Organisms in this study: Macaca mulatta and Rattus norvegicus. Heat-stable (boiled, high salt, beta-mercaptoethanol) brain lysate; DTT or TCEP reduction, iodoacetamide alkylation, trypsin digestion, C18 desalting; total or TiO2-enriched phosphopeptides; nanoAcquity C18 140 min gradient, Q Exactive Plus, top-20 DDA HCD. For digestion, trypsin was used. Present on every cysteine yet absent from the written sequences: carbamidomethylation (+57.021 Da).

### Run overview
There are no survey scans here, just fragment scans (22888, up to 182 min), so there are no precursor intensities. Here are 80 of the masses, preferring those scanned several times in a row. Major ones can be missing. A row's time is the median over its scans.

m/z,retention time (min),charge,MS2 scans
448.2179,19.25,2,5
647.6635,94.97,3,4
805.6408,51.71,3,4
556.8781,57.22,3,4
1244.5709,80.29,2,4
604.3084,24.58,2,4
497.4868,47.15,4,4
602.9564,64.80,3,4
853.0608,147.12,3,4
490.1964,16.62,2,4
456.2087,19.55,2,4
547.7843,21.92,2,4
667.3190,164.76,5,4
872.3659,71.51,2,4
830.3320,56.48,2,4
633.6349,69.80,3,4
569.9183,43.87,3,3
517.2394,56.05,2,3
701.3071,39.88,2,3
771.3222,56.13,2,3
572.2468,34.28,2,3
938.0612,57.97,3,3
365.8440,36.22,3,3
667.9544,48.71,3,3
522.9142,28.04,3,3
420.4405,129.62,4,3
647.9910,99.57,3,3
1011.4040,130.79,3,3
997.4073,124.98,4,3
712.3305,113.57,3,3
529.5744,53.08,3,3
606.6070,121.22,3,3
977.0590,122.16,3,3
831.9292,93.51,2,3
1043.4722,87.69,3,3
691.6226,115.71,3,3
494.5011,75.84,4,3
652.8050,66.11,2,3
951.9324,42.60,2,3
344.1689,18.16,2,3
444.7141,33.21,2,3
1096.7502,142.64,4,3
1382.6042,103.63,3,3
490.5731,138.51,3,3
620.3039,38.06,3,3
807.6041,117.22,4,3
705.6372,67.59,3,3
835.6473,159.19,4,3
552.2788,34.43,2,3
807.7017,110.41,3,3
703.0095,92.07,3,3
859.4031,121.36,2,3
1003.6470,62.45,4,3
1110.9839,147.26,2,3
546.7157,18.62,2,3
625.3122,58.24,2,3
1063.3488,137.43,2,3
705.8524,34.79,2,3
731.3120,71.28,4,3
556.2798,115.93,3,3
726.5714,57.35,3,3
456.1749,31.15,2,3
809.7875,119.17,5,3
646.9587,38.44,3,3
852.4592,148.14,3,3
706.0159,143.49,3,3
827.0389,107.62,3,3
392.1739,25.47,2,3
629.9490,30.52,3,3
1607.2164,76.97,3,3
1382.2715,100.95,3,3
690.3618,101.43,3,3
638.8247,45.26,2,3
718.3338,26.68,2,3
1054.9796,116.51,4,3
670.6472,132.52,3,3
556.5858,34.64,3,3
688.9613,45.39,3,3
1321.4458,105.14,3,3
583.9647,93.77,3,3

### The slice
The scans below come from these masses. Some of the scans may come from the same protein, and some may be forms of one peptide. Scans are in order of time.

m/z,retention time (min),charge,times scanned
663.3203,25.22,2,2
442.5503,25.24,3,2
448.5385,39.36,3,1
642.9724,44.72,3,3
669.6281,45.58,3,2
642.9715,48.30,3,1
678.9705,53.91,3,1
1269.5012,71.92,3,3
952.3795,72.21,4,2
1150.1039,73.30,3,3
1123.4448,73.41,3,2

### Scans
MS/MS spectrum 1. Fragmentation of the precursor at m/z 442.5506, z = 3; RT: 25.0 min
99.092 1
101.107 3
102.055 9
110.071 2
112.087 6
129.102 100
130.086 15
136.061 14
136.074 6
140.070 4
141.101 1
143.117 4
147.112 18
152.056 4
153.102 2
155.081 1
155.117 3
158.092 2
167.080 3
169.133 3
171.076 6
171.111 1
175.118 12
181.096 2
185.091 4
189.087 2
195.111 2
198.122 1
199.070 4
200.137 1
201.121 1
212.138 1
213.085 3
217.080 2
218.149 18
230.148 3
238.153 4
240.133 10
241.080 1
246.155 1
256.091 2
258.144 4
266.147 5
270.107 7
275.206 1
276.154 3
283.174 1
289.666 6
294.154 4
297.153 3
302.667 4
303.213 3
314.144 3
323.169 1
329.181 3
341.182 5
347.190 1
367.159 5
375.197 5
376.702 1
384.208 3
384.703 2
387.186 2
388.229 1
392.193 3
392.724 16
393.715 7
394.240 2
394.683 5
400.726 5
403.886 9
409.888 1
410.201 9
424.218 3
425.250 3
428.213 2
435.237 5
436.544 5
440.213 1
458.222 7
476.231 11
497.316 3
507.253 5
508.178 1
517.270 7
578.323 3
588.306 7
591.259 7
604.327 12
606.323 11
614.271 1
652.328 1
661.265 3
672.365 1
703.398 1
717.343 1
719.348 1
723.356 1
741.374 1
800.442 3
Peptide matches:
- ETKS[Phospho]PVKEEAK (90%)
- ET[Phospho]KSPVKEEAK (5%)
Positional isomers that this scan does not fully resolve.
Explained peaks (first sequence):
101.11	immonium K
102.06	a1
129.10	y1-H2O
130.09	y1-NH3
147.11	y1
200.14	y2-H2O
201.12	y2-NH3
213.09	b2-H2O
218.15	y2
294.15	y5-NH3++
302.67	y5++
329.18	y3-H2O
341.18	b3-H2O
347.19	y3
387.19	int KEE
400.73	y7++
409.89	prec-H3PO4+++
428.21	b4-H3PO4
435.24	y8-H3PO4++
436.54	prec-H2O+++
458.22	y4-H2O
476.23	y4
508.18	b4-H2O
604.33	y5
703.40	y6
800.44	y7

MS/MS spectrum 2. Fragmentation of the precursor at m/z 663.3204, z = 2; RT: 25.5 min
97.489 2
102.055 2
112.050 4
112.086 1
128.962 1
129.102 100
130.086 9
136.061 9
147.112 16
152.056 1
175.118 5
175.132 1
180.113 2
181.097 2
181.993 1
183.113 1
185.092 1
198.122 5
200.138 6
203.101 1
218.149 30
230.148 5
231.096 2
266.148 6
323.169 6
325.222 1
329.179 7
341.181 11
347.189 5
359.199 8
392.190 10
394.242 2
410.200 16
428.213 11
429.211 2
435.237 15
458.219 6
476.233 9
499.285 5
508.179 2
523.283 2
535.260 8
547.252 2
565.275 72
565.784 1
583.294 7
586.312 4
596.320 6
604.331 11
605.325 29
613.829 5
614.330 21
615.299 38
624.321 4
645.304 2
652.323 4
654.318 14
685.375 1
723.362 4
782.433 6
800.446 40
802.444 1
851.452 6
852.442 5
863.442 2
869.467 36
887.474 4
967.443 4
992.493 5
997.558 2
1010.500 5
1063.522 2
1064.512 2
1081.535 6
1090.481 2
Same neutral mass as scan 1, in a different charge state. The peaks in common include scan 1's y1, y2, y3, y4, y5 and y7.
Peptide matches:
- ETKS[Phospho]PVKEEAK (99%)
Explained peaks:
102.06	a1
129.10	y1-H2O
130.09	y1-NH3
147.11	y1
200.14	y2-H2O
203.10	a2
218.15	y2
230.15	int TK
231.10	b2
325.22	int PVK
329.18	y3-H2O
341.18	b3-H2O
347.19	y3
428.21	b4-H3PO4
435.24	y8-H3PO4++
458.22	y4-H2O
476.23	y4
499.29	y9-H3PO4++
508.18	b4-H2O
586.31	y5-H2O
604.33	y5
614.33	prec-H3PO4++
654.32	prec-H2O++
782.43	y7-H2O
800.45	y7
869.47	y8-H3PO4
967.44	y8
997.56	y9-H3PO4
1010.50	b9-H3PO4
1090.48	b9-H2O

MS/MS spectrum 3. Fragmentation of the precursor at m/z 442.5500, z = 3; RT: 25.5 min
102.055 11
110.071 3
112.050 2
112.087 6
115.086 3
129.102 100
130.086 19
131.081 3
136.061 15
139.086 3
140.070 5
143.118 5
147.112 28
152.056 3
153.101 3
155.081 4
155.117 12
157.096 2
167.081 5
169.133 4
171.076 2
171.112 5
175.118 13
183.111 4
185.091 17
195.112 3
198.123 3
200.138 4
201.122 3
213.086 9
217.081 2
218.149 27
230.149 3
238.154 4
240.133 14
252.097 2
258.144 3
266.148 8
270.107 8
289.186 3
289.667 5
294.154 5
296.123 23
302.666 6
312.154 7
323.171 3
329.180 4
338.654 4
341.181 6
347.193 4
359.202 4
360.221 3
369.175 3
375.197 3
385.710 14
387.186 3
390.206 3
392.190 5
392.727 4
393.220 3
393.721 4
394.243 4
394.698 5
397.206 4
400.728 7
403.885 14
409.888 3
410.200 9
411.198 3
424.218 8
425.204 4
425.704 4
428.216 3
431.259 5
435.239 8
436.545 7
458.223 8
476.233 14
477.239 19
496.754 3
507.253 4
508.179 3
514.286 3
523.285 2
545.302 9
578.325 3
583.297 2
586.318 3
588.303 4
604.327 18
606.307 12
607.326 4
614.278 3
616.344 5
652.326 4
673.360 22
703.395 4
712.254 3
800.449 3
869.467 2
The same precursor as scan 1. Recurring here: scan 1's y2, y3, y4, y5, y5++, y6, y7 and y7++.
Peptide matches:
- ETKS[Phospho]PVKEEAK (95%)
Explained peaks:
102.06	a1
129.10	y1-H2O
130.09	y1-NH3
147.11	y1
200.14	y2-H2O
201.12	y2-NH3
213.09	b2-H2O
218.15	y2
294.15	y5-NH3++
302.67	y5++
329.18	y3-H2O
341.18	b3-H2O
347.19	y3
369.18	int KEE-H2O
387.19	int KEE
400.73	y7++
409.89	prec-H3PO4+++
425.70	b7++
428.22	b4-H3PO4
435.24	y8-H3PO4++
436.55	prec-H2O+++
458.22	y4-H2O
476.23	y4
508.18	b4-H2O
586.32	y5-H2O
604.33	y5
703.40	y6
800.45	y7
869.47	y8-H3PO4

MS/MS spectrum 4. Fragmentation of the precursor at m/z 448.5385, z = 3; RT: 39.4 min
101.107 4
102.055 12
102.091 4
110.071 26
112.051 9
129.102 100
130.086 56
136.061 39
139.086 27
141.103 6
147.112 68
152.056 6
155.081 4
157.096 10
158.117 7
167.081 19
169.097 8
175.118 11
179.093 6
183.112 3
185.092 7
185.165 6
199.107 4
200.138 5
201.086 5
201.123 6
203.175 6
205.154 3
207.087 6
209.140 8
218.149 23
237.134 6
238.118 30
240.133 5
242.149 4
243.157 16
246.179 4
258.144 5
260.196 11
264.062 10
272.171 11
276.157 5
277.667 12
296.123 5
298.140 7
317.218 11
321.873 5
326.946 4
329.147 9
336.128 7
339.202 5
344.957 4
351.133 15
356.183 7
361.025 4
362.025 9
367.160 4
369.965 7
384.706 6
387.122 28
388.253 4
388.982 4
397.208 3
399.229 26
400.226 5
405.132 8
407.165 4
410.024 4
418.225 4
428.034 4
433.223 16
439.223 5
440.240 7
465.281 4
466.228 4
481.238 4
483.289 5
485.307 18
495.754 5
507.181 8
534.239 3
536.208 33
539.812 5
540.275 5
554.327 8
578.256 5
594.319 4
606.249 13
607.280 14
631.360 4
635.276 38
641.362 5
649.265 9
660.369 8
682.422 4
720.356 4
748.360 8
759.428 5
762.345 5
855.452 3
Peptide matches:
- S[Phospho]PAEVKS[Phospho]PAVAK (99%)
Explained peaks:
101.11	immonium K
102.06	immonium E
129.10	y1-H2O
130.09	y1-NH3
147.11	y1
167.08	b2-H3PO4
200.14	y2-H2O
201.12	y2-NH3
218.15	y2
238.12	b3-H3PO4
242.15	int AVA
243.16	y5++
277.67	y6-H3PO4++
298.14	int PAE
317.22	y3
339.20	int PAVA
367.16	b4-H3PO4
388.25	y4
397.21	int PAEV
440.24	y8++
466.23	b5-H3PO4
485.31	y5
495.75	y9-H2O++
539.81	y11-H3PO4++
540.28	y10++
554.33	y6-H3PO4
594.32	b6-H3PO4
635.28	y6-NH3
682.42	y7-H3PO4

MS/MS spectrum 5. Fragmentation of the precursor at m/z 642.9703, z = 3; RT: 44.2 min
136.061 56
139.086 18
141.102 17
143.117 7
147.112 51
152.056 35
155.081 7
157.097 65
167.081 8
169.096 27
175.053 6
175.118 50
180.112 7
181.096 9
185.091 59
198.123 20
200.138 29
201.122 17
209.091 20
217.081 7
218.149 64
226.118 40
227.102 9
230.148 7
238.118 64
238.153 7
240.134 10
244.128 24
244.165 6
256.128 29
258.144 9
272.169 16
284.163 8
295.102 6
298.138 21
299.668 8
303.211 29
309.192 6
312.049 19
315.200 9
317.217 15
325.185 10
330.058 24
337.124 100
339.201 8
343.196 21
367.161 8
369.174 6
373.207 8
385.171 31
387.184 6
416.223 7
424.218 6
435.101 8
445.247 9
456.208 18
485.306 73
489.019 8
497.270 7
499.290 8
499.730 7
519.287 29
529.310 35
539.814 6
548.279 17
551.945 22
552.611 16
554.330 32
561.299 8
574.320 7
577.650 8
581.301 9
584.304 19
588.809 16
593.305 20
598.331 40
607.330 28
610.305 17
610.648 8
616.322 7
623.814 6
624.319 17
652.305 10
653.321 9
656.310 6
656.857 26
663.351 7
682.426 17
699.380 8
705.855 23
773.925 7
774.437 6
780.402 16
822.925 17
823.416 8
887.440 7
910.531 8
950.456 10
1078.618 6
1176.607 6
Compared with scan 4, this peptide measures about 583.30 Da heavier. The peaks in common include that scan's y1, y2, y3 and y5.
Peptide matches:
- SPAEAKS[Phospho]PAEVKS[Phospho]PAVAK (99%)
Explained peaks:
147.11	y1
157.10	a2
167.08	b2-H2O
185.09	b2
200.14	y2-H2O
201.12	y2-NH3
218.15	y2
238.12	b3-H2O
256.13	b3
298.14	int PAE
317.22	y3
339.20	int PAVA
367.16	b4-H2O
369.17	int PAEA
385.17	b4
456.21	b5
485.31	y5
497.27	int PAEAK
539.81	y11-H3PO4++
554.33	y6-H3PO4
584.30	b6
588.81	y11++
610.31	prec-H3PO4+++
652.31	y6
653.32	b7-H3PO4
682.43	y7-H3PO4
780.40	y7
822.93	y16-H3PO4++
910.53	y9-H3PO4
950.46	b10-H3PO4
1078.62	y11-H3PO4
1176.61	y11

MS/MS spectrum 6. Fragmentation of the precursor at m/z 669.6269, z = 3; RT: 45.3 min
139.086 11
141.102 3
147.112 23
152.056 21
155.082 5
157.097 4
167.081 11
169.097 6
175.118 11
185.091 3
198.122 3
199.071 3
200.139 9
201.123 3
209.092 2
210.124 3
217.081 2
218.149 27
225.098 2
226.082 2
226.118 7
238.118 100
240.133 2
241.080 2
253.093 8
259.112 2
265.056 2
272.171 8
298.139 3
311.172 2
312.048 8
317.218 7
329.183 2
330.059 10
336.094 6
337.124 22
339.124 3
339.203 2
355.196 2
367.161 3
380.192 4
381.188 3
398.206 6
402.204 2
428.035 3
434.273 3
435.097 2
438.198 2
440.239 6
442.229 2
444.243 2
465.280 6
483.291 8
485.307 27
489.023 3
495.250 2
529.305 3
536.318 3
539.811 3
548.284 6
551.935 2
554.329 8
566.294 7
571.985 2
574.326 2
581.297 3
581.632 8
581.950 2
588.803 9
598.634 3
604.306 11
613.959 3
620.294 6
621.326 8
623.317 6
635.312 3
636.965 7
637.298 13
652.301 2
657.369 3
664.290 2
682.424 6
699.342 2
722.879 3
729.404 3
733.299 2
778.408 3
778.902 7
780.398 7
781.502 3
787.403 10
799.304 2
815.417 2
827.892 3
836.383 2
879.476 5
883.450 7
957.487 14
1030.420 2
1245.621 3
Against scan 5, this peptide measures about 79.97 Da heavier. Shared peaks include scan 5's y1, y2, y3, y5, y6, y7 and y11++. Shifted by that mass: scan 5's b2 to 265.06, b3 to 336.09.
Peptide matches:
- S[Phospho]PAEAKS[Phospho]PAEVKS[Phospho]PAVAK (95%)
Explained peaks:
141.10	int PA-CO
147.11	y1
167.08	b2-H3PO4
169.10	int PA
200.14	y2-H2O
201.12	y2-NH3
218.15	y2
238.12	b3-H3PO4
265.06	b2
298.14	int PAE
311.17	int EAK-H2O
317.22	y3
329.18	int EAK
336.09	b3
339.20	int PAVA
367.16	b4-H3PO4
438.20	b5-H3PO4
440.24	y8++
485.31	y5
539.81	y11-H3PO4++
554.33	y6-H3PO4
566.29	b6-H3PO4
588.80	y11++
613.96	y17+++
623.32	y12-H3PO4++
636.97	prec-H3PO4+++
637.30	prec-H3PO4+++ isotope
652.30	y6
682.42	y7-H3PO4
722.88	y14-H3PO4++
733.30	b7-H3PO4
780.40	y7
781.50	y8-H3PO4
787.40	y15-H3PO4++
836.38	y15++
879.48	y8
1030.42	b10-H3PO4
1245.62	y12-H3PO4

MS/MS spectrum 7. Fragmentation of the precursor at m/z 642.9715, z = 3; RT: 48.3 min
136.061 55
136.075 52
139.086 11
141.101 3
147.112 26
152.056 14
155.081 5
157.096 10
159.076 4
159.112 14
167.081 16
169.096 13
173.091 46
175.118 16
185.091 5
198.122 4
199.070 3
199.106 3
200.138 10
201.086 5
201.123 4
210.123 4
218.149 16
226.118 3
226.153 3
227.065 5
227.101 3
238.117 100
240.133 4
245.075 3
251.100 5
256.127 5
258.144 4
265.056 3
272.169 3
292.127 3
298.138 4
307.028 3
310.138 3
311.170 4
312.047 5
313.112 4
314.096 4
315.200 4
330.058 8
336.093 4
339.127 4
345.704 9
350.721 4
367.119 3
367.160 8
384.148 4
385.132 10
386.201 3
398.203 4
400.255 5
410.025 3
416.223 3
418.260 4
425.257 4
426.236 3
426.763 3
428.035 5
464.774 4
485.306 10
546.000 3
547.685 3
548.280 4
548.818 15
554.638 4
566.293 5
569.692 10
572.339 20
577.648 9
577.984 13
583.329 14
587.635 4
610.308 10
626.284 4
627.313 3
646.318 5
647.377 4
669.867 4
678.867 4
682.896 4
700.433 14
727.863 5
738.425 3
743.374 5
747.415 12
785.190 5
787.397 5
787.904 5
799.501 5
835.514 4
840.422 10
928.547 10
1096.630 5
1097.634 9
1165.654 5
The same precursor as scan 5, but 4 min later. A modification may sit on another residue here, which would move the fragments between the two sites. Shared peaks include that scan's y1, y2 and y5.
Peptide matches:
- S[Phospho]PAEAKS[Phospho]PAEVKSPAVAK (99%)
Explained peaks:
141.10	int PA-CO
147.11	y1
157.10	int SP-CO
159.11	y3++
167.08	b2-H3PO4
169.10	int PA
173.09	int AE-CO
185.09	int SP
200.14	y2-H2O
201.09	int AE
201.12	y2-NH3
218.15	y2
238.12	b3-H3PO4
256.13	int SPA
265.06	b2
298.14	int PAE
315.20	int VKS
336.09	b3
350.72	y7++
367.16	b4-H3PO4
400.26	y8++
464.77	y9++
485.31	y5
548.82	y11++
566.29	b6-H3PO4
572.34	y6
583.33	y12-H3PO4++
610.31	prec-H3PO4+++
647.38	y13-H3PO4++
682.90	y14-H3PO4++
700.43	y7
747.42	y15-H3PO4++
787.40	y15-H2O++
787.90	y15-H2O++ isotope
799.50	y8
928.55	y9
1096.63	y11
1165.65	y12-H3PO4

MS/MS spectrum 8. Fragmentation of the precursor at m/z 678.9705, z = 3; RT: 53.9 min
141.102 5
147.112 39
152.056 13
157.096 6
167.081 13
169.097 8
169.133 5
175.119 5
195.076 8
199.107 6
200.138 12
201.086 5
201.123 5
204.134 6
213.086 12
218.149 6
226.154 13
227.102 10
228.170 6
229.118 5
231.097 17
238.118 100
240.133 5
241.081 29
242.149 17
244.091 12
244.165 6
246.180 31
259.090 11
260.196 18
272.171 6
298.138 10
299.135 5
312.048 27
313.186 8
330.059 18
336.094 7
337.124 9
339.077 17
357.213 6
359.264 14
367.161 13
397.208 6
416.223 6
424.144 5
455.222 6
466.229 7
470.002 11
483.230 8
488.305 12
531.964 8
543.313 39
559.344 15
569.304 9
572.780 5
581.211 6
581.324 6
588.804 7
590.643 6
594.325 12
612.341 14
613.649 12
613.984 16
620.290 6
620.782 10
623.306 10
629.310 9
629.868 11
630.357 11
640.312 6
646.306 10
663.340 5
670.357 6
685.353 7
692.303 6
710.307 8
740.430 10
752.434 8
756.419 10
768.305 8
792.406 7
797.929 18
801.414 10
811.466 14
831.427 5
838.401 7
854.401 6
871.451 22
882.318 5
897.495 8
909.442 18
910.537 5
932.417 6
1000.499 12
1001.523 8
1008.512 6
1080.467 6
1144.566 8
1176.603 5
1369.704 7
Against scan 4, this peptide measures about 691.30 Da heavier. Shared peaks include scan 4's y1. Moved by the same mass, divided by the ion's charge: scan 4's y2 to 909.44 (y8 here), y3 to 1008.51 (y9 here), y5 to 1176.60 (y11 here), y5++ to 588.80 (y11++ here).
Peptide matches:
- S[Phospho]PAEVKS[Phospho]PAVAKS[Phospho]PAEVK (95%)
Explained peaks:
147.11	y1
167.08	b2-H3PO4
228.17	y2-H2O
238.12	b3-H3PO4
242.15	int AVA
246.18	y2
298.14	int PAE
336.09	b3
357.21	y3-H2O
367.16	b4-H3PO4
397.21	int PAEV
455.22	y8++
466.23	b5-H3PO4
543.31	y5
588.80	y11++
594.33	b6-H3PO4
612.34	y6-H3PO4
623.31	y12-H3PO4++
646.31	prec-H3PO4+++
692.30	b6
710.31	y6
740.43	y7-H3PO4
801.41	y15-H3PO4++
811.47	y8-H3PO4
838.40	y7
909.44	y8
910.54	y9-H3PO4
1008.51	y9
1176.60	y11

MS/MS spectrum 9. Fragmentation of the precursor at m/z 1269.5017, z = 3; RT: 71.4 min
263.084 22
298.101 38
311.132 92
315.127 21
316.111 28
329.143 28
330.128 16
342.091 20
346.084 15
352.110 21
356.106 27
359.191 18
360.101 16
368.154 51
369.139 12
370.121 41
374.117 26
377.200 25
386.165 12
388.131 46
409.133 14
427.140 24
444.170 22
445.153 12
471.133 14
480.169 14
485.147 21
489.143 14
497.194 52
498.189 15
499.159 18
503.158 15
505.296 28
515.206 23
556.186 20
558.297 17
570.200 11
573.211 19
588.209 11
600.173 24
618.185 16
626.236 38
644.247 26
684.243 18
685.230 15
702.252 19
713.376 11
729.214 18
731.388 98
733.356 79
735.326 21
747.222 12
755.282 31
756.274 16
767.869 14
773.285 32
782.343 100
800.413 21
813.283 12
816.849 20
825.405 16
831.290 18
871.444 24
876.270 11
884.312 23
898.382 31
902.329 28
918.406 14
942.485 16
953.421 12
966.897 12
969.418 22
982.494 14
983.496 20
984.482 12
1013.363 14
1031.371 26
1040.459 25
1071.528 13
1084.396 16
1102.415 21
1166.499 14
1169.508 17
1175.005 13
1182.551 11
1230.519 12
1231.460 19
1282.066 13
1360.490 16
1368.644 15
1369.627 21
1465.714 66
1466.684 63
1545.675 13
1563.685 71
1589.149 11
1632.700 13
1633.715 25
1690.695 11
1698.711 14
Peptide matches:
- EAQGEEEEEAEEGGEEAATTS[Phospho]PPAEEAAS[Phospho]PEKETK (98%)
Explained peaks:
298.10	int GEE-H2O
311.13	b3-H2O
315.13	int QGE
316.11	int GEE
329.14	b3
330.13	int EEA
359.19	y3-H2O
368.15	b4-H2O
369.14	b4-NH3
370.12	int EEE-H2O
377.20	y3
386.17	b4
388.13	int EEE
444.17	int QGEE
445.15	int GEEE
497.19	b5-H2O
505.30	y4
515.21	b5
626.24	b6-H2O
644.25	b6
713.38	y6-H2O
731.39	y6
733.36	y14-H3PO4++
755.28	b7-H2O
756.27	b7-NH3
773.29	b7
782.34	y14++
800.41	y7-H3PO4
816.85	y15-H3PO4++
871.44	y8-H3PO4
884.31	b8-H2O
898.38	y7
902.33	b8
942.49	y9-H3PO4
953.42	y18-H3PO4++
966.90	y17++
969.42	y8
1013.36	b9-H2O
1031.37	b9
1040.46	y9
1071.53	y10-H3PO4
1084.40	b10-H2O
1102.42	b10
1169.51	y10
1175.01	y23-H3PO4++
1231.46	b11
1360.49	b12
1368.64	y13-H3PO4
1465.71	y14-H3PO4
1545.68	y14-H2O
1563.69	y14
1632.70	y15-H3PO4
1633.72	y15-H3PO4 isotope
1690.70	y32-H3PO4++

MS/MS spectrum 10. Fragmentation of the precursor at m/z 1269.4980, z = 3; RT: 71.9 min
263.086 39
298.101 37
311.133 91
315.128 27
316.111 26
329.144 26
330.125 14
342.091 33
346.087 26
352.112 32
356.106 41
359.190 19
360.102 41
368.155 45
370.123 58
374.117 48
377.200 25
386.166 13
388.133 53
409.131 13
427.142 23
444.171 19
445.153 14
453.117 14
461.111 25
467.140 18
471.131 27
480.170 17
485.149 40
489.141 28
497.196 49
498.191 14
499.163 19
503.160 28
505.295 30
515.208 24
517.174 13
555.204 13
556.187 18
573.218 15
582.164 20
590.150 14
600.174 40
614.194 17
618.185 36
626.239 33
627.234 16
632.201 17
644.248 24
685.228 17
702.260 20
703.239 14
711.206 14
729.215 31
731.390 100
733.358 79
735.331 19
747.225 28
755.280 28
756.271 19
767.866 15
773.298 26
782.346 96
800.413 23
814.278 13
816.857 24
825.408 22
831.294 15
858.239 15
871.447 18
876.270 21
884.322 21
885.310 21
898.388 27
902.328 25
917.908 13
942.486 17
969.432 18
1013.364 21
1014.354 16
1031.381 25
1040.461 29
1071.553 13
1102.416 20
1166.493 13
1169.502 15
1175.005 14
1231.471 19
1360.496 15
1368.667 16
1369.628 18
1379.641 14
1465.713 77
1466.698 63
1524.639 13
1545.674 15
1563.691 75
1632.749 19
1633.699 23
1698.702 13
Same precursor as scan 9. Shared peaks include scan 9's y4, y6, y7, y8, y9, y10, y14 and y14++.
Peptide matches:
- EAQGEEEEEAEEGGEEAATTS[Phospho]PPAEEAAS[Phospho]PEKETK (98%)
Explained peaks:
298.10	int GEE-H2O
311.13	b3-H2O
315.13	int QGE
316.11	int GEE
329.14	b3
330.13	int EEA
359.19	y3-H2O
368.16	b4-H2O
370.12	int EEE-H2O
377.20	y3
386.17	b4
388.13	int EEE
444.17	int QGEE
445.15	int GEEE
497.20	b5-H2O
505.30	y4
515.21	b5
517.17	int EEEE
626.24	b6-H2O
644.25	b6
731.39	y6
733.36	y14-H3PO4++
755.28	b7-H2O
756.27	b7-NH3
773.30	b7
782.35	y14++
800.41	y7-H3PO4
816.86	y15-H3PO4++
871.45	y8-H3PO4
884.32	b8-H2O
885.31	b8-NH3
898.39	y7
902.33	b8
917.91	y17-H3PO4++
942.49	y9-H3PO4
969.43	y8
1013.36	b9-H2O
1014.35	b9-NH3
1031.38	b9
1040.46	y9
1102.42	b10
1169.50	y10
1175.01	y23-H3PO4++
1360.50	b12
1368.67	y13-H3PO4
1465.71	y14-H3PO4
1545.67	y14-H2O
1563.69	y14

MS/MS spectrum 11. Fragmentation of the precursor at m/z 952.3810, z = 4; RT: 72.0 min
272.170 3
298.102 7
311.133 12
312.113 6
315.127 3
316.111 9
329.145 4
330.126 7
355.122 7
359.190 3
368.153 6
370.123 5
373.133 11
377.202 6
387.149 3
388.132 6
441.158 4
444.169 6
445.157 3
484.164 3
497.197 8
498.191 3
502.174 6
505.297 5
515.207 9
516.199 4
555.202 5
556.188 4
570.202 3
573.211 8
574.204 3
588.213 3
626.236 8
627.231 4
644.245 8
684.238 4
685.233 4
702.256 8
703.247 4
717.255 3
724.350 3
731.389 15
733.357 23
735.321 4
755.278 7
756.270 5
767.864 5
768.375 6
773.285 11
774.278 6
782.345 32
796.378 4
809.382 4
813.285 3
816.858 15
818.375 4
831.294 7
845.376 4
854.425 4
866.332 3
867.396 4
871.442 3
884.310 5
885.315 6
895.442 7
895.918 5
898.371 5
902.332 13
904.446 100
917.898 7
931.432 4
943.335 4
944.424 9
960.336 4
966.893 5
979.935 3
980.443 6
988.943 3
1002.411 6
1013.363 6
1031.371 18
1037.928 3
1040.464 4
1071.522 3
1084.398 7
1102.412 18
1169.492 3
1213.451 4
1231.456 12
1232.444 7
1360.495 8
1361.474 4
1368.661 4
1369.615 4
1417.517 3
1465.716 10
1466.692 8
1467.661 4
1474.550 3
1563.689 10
Same neutral mass as scan 9, in a different charge state. The peaks in common include scan 9's y3, y4, y6, y9, y10, y14, y14++ and y17++.
Peptide matches:
- EAQGEEEEEAEEGGEEAATTS[Phospho]PPAEEAAS[Phospho]PEKETK (98%)
Explained peaks:
298.10	int GEE-H2O
311.13	b3-H2O
315.13	int QGE
316.11	int GEE
329.15	b3
330.13	int EEA
359.19	y3-H2O
368.15	b4-H2O
370.12	int EEE-H2O
373.13	int EEGG
377.20	y3
387.15	int AEEG
388.13	int EEE
444.17	int QGEE
445.16	int GEEE
497.20	b5-H2O
505.30	y4
515.21	b5
626.24	b6-H2O
644.25	b6
731.39	y6
733.36	y14-H3PO4++
755.28	b7-H2O
756.27	b7-NH3
773.29	b7
782.35	y14++
816.86	y15-H3PO4++
871.44	y8-H3PO4
885.32	b8-NH3
902.33	b8
917.90	y17-H3PO4++
966.89	y17++
988.94	y19-H3PO4++
1002.41	y18++
1013.36	b9-H2O
1031.37	b9
1037.93	y19++
1040.46	y9
1071.52	y10-H3PO4
1084.40	b10-H2O
1102.41	b10
1169.49	y10
1213.45	b11-H2O
1231.46	b11
1360.50	b12
1368.66	y13-H3PO4
1417.52	b13
1465.72	y14-H3PO4
1474.55	b14
1563.69	y14

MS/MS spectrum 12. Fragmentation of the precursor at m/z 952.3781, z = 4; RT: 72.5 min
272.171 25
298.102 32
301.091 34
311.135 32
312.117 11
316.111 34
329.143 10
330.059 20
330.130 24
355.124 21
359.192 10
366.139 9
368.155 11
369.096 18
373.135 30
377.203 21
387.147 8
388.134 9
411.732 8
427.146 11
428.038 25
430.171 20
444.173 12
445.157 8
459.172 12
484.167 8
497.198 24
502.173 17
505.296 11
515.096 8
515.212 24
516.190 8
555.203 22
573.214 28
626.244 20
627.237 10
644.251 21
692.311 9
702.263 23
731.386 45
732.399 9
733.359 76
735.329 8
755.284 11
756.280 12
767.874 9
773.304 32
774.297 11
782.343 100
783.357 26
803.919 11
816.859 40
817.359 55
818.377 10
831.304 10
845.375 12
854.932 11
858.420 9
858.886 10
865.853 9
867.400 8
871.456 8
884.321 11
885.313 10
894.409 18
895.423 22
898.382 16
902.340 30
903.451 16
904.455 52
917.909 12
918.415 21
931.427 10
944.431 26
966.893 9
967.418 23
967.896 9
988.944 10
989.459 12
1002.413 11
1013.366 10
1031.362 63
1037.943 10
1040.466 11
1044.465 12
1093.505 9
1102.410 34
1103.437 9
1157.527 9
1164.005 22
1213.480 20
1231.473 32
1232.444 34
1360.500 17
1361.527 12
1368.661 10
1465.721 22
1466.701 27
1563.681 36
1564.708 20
The same neutral mass as scan 9, in a different charge state. The peaks in common include scan 9's y3, y4, y6, y7, y9, y14, y14++ and y17++.
Peptide matches:
- EAQGEEEEEAEEGGEEAATTS[Phospho]PPAEEAAS[Phospho]PEKETK (99%)
Explained peaks:
298.10	int GEE-H2O
311.14	b3-H2O
312.12	b3-NH3
316.11	int GEE
329.14	b3
330.13	int EEA
359.19	y3-H2O
368.16	b4-H2O
373.14	int EEGG
377.20	y3
387.15	int AEEG
388.13	int EEE
444.17	int QGEE
445.16	int GEEE
459.17	int EEEA
497.20	b5-H2O
505.30	y4
515.21	b5
626.24	b6-H2O
627.24	b6-NH3
644.25	b6
731.39	y6
733.36	y14-H3PO4++
755.28	b7-H2O
756.28	b7-NH3
773.30	b7
782.34	y14++
816.86	y15-H3PO4++
817.36	y15-H3PO4++ isotope
865.85	y15++
867.40	y16-H3PO4++
871.46	y8-H3PO4
884.32	b8-H2O
885.31	b8-NH3
898.38	y7
902.34	b8
917.91	y17-H3PO4++
918.42	y17-H3PO4++ isotope
966.89	y17++
988.94	y19-H3PO4++
1002.41	y18++
1013.37	b9-H2O
1031.36	b9
1037.94	y19++
1040.47	y9
1102.41	b10
1231.47	b11
1360.50	b12
1368.66	y13-H3PO4
1465.72	y14-H3PO4
1563.68	y14

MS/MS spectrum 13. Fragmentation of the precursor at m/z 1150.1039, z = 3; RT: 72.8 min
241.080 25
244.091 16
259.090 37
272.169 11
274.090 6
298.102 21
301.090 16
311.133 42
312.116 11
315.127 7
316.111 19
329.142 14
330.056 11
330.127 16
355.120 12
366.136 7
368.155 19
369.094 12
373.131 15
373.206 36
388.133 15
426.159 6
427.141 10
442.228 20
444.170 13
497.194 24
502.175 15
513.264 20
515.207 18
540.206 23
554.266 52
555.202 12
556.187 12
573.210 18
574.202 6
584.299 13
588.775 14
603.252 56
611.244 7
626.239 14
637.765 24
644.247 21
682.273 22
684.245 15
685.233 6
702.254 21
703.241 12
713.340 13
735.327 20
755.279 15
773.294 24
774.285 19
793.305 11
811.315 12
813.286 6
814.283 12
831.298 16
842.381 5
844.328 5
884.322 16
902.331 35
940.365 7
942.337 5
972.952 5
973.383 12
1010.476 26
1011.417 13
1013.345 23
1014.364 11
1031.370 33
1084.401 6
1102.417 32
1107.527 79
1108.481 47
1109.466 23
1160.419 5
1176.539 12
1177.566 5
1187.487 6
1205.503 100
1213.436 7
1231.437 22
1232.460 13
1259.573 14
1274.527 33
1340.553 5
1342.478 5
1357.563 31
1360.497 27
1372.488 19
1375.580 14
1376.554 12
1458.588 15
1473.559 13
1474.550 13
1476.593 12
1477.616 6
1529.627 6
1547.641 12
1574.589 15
Relative to scan 10, this peptide measures about 358.18 Da lighter. Recurring here: scan 10's b3, b5, b6, b7, b8, b9, b10 and b12. Shifted by that mass: scan 10's y6 to 373.21 (y3 here), y7 to 540.21 (y4 here), y8 to 611.24 (y5 here), y9 to 682.27 (y6 here), y10 to 811.32 (y7 here).
Peptide matches:
- EAQGEEEEEAEEGGEEAATTS[Phospho]PPAEEAAS[Phospho]PEK (99%)
Explained peaks:
241.08	int EE-H2O
244.09	int EGG
259.09	int EE
298.10	int GEE-H2O
311.13	b3-H2O
312.12	b3-NH3
315.13	int QGE
316.11	int GEE
329.14	b3
330.13	int EEA
368.16	b4-H2O
373.13	int EEGG
373.21	y3
388.13	int EEE
442.23	y4-H3PO4
444.17	int QGEE
497.19	b5-H2O
513.26	y5-H3PO4
515.21	b5
540.21	y4
554.27	y11-H3PO4++
584.30	y6-H3PO4
603.25	y11++
611.24	y5
626.24	b6-H2O
637.77	y12-H3PO4++
644.25	b6
682.27	y6
713.34	y7-H3PO4
755.28	b7-H2O
773.29	b7
793.31	y7-H2O
811.32	y7
842.38	y8-H3PO4
884.32	b8-H2O
902.33	b8
940.37	y8
1010.48	y10-H3PO4
1011.42	y9
1013.35	b9-H2O
1014.36	b9-NH3
1031.37	b9
1084.40	b10-H2O
1102.42	b10
1107.53	y11-H3PO4
1187.49	y11-H2O
1205.50	y11
1213.44	b11-H2O
1231.44	b11
1274.53	y12-H3PO4
1342.48	b12-H2O
1360.50	b12
1372.49	y12
1375.58	y13-H3PO4
1473.56	y13
1474.55	b14
1476.59	y14-H3PO4
1547.64	y15-H3PO4
1574.59	y14

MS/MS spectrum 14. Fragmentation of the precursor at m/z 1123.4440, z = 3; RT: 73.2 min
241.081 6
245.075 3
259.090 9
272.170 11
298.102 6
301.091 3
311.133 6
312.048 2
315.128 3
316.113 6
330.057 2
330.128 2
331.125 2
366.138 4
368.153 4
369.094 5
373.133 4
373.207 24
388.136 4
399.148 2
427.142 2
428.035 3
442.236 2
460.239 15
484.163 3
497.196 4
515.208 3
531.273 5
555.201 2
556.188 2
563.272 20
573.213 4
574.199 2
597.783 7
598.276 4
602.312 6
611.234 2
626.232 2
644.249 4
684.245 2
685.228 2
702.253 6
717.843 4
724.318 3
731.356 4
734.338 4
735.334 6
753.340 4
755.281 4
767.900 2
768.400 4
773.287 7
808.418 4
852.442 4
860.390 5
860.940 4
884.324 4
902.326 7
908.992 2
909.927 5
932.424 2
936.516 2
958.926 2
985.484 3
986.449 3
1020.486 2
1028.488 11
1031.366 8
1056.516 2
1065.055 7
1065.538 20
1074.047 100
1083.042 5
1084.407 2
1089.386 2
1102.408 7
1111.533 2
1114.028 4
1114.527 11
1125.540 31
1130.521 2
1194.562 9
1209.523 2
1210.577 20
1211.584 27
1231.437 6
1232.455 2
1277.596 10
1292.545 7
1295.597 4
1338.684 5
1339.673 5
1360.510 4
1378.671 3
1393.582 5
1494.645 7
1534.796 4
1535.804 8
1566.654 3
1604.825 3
Against scan 13, the neutral mass is about 79.98 Da lighter. Recurring here: scan 13's b6, b7, b8, b9, b10, b11, b12 and y3. Shifted by that mass, divided by the ion's charge: scan 13's y5 to 531.27, y8 to 860.39, y11 to 1125.54, y11++ to 563.27, y13 to 1393.58.
Peptide matches:
- EAQGEEEEEAEEGGEEAATTS[Phospho]PPAEEAASPEK (90%)
Explained peaks:
298.10	int GEE-H2O
311.13	b3-H2O
315.13	int QGE
316.11	int GEE
330.13	int EEA
368.15	b4-H2O
373.13	int EEGG
373.21	y3
388.14	int EEE
442.24	y4-H2O
460.24	y4
497.20	b5-H2O
515.21	b5
531.27	y5
563.27	y11++
597.78	y12-H3PO4++
602.31	y6
626.23	b6-H2O
644.25	b6
731.36	y7
734.34	y15-H3PO4++
755.28	b7-H2O
773.29	b7
860.39	y8
884.32	b8-H2O
902.33	b8
1028.49	y10
1031.37	b9
1084.41	b10-H2O
1102.41	b10
1125.54	y11
1194.56	y12-H3PO4
1231.44	b11
1292.55	y12
1295.60	y13-H3PO4
1360.51	b12
1393.58	y13
1494.65	y14

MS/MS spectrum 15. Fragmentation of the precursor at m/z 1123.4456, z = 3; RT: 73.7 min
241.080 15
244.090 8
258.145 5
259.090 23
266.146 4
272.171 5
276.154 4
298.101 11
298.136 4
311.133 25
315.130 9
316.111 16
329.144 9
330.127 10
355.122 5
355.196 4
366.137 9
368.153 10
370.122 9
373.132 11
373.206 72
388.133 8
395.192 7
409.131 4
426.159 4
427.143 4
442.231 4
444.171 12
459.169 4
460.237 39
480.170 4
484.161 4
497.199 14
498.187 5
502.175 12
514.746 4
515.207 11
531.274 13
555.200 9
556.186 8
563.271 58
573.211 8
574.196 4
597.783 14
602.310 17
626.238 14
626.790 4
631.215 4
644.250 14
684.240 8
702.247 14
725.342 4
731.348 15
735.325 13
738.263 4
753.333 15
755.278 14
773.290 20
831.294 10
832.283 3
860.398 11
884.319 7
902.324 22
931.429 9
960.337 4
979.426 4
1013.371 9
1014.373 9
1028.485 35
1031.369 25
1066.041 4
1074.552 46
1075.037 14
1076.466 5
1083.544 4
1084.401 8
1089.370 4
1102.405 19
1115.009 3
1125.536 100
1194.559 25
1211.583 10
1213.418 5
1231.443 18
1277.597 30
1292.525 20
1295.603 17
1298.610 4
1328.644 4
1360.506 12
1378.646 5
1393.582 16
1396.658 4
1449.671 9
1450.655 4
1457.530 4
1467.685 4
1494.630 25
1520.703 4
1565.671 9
Same precursor as scan 14. The peaks in common include scan 14's y7, y8, y10, y11, y11++, y12, y13 and y14.
Peptide matches:
- EAQGEEEEEAEEGGEEAATTS[Phospho]PPAEEAASPEK (99%)
Explained peaks:
241.08	int EE-H2O
244.09	int EGG
258.15	y2-H2O
259.09	int EE
266.15	int PPA
276.15	y2
298.10	int GEE-H2O
298.14	int PAE
311.13	b3-H2O
315.13	int QGE
316.11	int GEE
329.14	b3
330.13	int EEA
355.20	y3-H2O
368.15	b4-H2O
370.12	int EEE-H2O
373.13	int EEGG
373.21	y3
388.13	int EEE
395.19	int PPAE
442.23	y4-H2O
444.17	int QGEE
459.17	int EEEA
460.24	y4
497.20	b5-H2O
498.19	b5-NH3
514.75	y10++
515.21	b5
531.27	y5
563.27	y11++
597.78	y12-H3PO4++
602.31	y6
626.24	b6-H2O
644.25	b6
731.35	y7
755.28	b7-H2O
773.29	b7
860.40	y8
884.32	b8-H2O
902.32	b8
931.43	y9
1013.37	b9-H2O
1014.37	b9-H2O isotope
1028.49	y10
1031.37	b9
1084.40	b10-H2O
1102.41	b10
1125.54	y11
1194.56	y12-H3PO4
1231.44	b11
1292.53	y12
1295.60	y13-H3PO4
1360.51	b12
1393.58	y13
1396.66	y14-H3PO4
1457.53	b14-NH3
1467.69	y15-H3PO4
1494.63	y14
1565.67	y15

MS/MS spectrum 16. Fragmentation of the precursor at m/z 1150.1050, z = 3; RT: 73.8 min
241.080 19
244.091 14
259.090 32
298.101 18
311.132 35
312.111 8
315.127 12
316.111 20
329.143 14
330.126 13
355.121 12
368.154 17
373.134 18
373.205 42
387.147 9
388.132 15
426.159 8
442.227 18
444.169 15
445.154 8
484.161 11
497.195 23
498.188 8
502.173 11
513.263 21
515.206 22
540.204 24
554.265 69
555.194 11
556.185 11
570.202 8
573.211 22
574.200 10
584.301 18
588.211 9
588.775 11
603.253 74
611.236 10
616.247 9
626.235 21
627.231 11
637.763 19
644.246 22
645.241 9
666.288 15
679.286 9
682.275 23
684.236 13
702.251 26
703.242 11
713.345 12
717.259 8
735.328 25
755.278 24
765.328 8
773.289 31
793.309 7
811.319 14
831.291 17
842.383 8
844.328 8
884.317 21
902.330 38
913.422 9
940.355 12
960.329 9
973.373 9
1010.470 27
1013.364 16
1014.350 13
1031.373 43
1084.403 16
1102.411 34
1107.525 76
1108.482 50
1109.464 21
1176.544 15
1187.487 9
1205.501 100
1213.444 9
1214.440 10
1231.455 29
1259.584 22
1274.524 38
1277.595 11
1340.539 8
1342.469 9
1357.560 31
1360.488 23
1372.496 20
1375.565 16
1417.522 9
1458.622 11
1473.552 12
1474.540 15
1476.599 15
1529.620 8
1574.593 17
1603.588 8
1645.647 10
The same precursor as scan 13. Shared peaks include scan 13's y6, y7, y8, y11, y11++, y12, y13 and y14.
Peptide matches:
- EAQGEEEEEAEEGGEEAATTS[Phospho]PPAEEAAS[Phospho]PEK (99%)
Explained peaks:
241.08	int EE-H2O
244.09	int EGG
259.09	int EE
298.10	int GEE-H2O
311.13	b3-H2O
315.13	int QGE
316.11	int GEE
329.14	b3
330.13	int EEA
368.15	b4-H2O
373.13	int EEGG
373.21	y3
387.15	int AEEG
388.13	int EEE
442.23	y4-H3PO4
444.17	int QGEE
445.15	int GEEE
497.20	b5-H2O
513.26	y5-H3PO4
515.21	b5
540.20	y4
554.27	y11-H3PO4++
584.30	y6-H3PO4
603.25	y11++
611.24	y5
626.24	b6-H2O
637.76	y12-H3PO4++
644.25	b6
682.28	y6
713.35	y7-H3PO4
755.28	b7-H2O
773.29	b7
793.31	y7-H2O
811.32	y7
842.38	y8-H3PO4
884.32	b8-H2O
902.33	b8
913.42	y9-H3PO4
940.36	y8
1010.47	y10-H3PO4
1013.36	b9-H2O
1014.35	b9-NH3
1031.37	b9
1084.40	b10-H2O
1102.41	b10
1107.53	y11-H3PO4
1187.49	y11-H2O
1205.50	y11
1213.44	b11-H2O
1214.44	b11-NH3
1231.46	b11
1274.52	y12-H3PO4
1342.47	b12-H2O
1360.49	b12
1372.50	y12
1375.57	y13-H3PO4
1417.52	b13
1473.55	y13
1474.54	b14
1476.60	y14-H3PO4
1574.59	y14
1603.59	b15
1645.65	y15

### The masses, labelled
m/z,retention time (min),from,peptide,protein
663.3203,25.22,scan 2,ETKS[Phospho]PVKEEAK,Nefh
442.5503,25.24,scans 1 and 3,ETKS[Phospho]PVKEEAK,Nefh
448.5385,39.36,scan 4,S[Phospho]PAEVKS[Phospho]PAVAK,a variant or close relative of Nefh
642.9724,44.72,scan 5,SPAEAKS[Phospho]PAEVKS[Phospho]PAVAK,a variant or close relative of Nefh
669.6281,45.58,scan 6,S[Phospho]PAEAKS[Phospho]PAEVKS[Phospho]PAVAK,a variant or close relative of Nefh
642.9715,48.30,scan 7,S[Phospho]PAEAKS[Phospho]PAEVKSPAVAK,a variant or close relative of Nefh
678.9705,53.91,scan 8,S[Phospho]PAEVKS[Phospho]PAVAKS[Phospho]PAEVK,a variant or close relative of Nefh
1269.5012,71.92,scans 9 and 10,EAQGEEEEEAEEGGEEAATTS[Phospho]PPAEEAAS[Phospho]PEKETK,Nefh
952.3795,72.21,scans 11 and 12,EAQGEEEEEAEEGGEEAATTS[Phospho]PPAEEAAS[Phospho]PEKETK,Nefh
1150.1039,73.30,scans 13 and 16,EAQGEEEEEAEEGGEEAATTS[Phospho]PPAEEAAS[Phospho]PEK,Nefh
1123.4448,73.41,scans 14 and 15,EAQGEEEEEAEEGGEEAATTS[Phospho]PPAEEAASPEK,Nefh

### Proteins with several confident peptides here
- Scans 1, 2, 3, 4, 5, 6, 7, 8, 9, 10, 11, 12, 13, 14, 15 and 16: 6 peptides of Neurofilament heavy polypeptide (Nefh, P16884, Rattus norvegicus) or of its close relatives.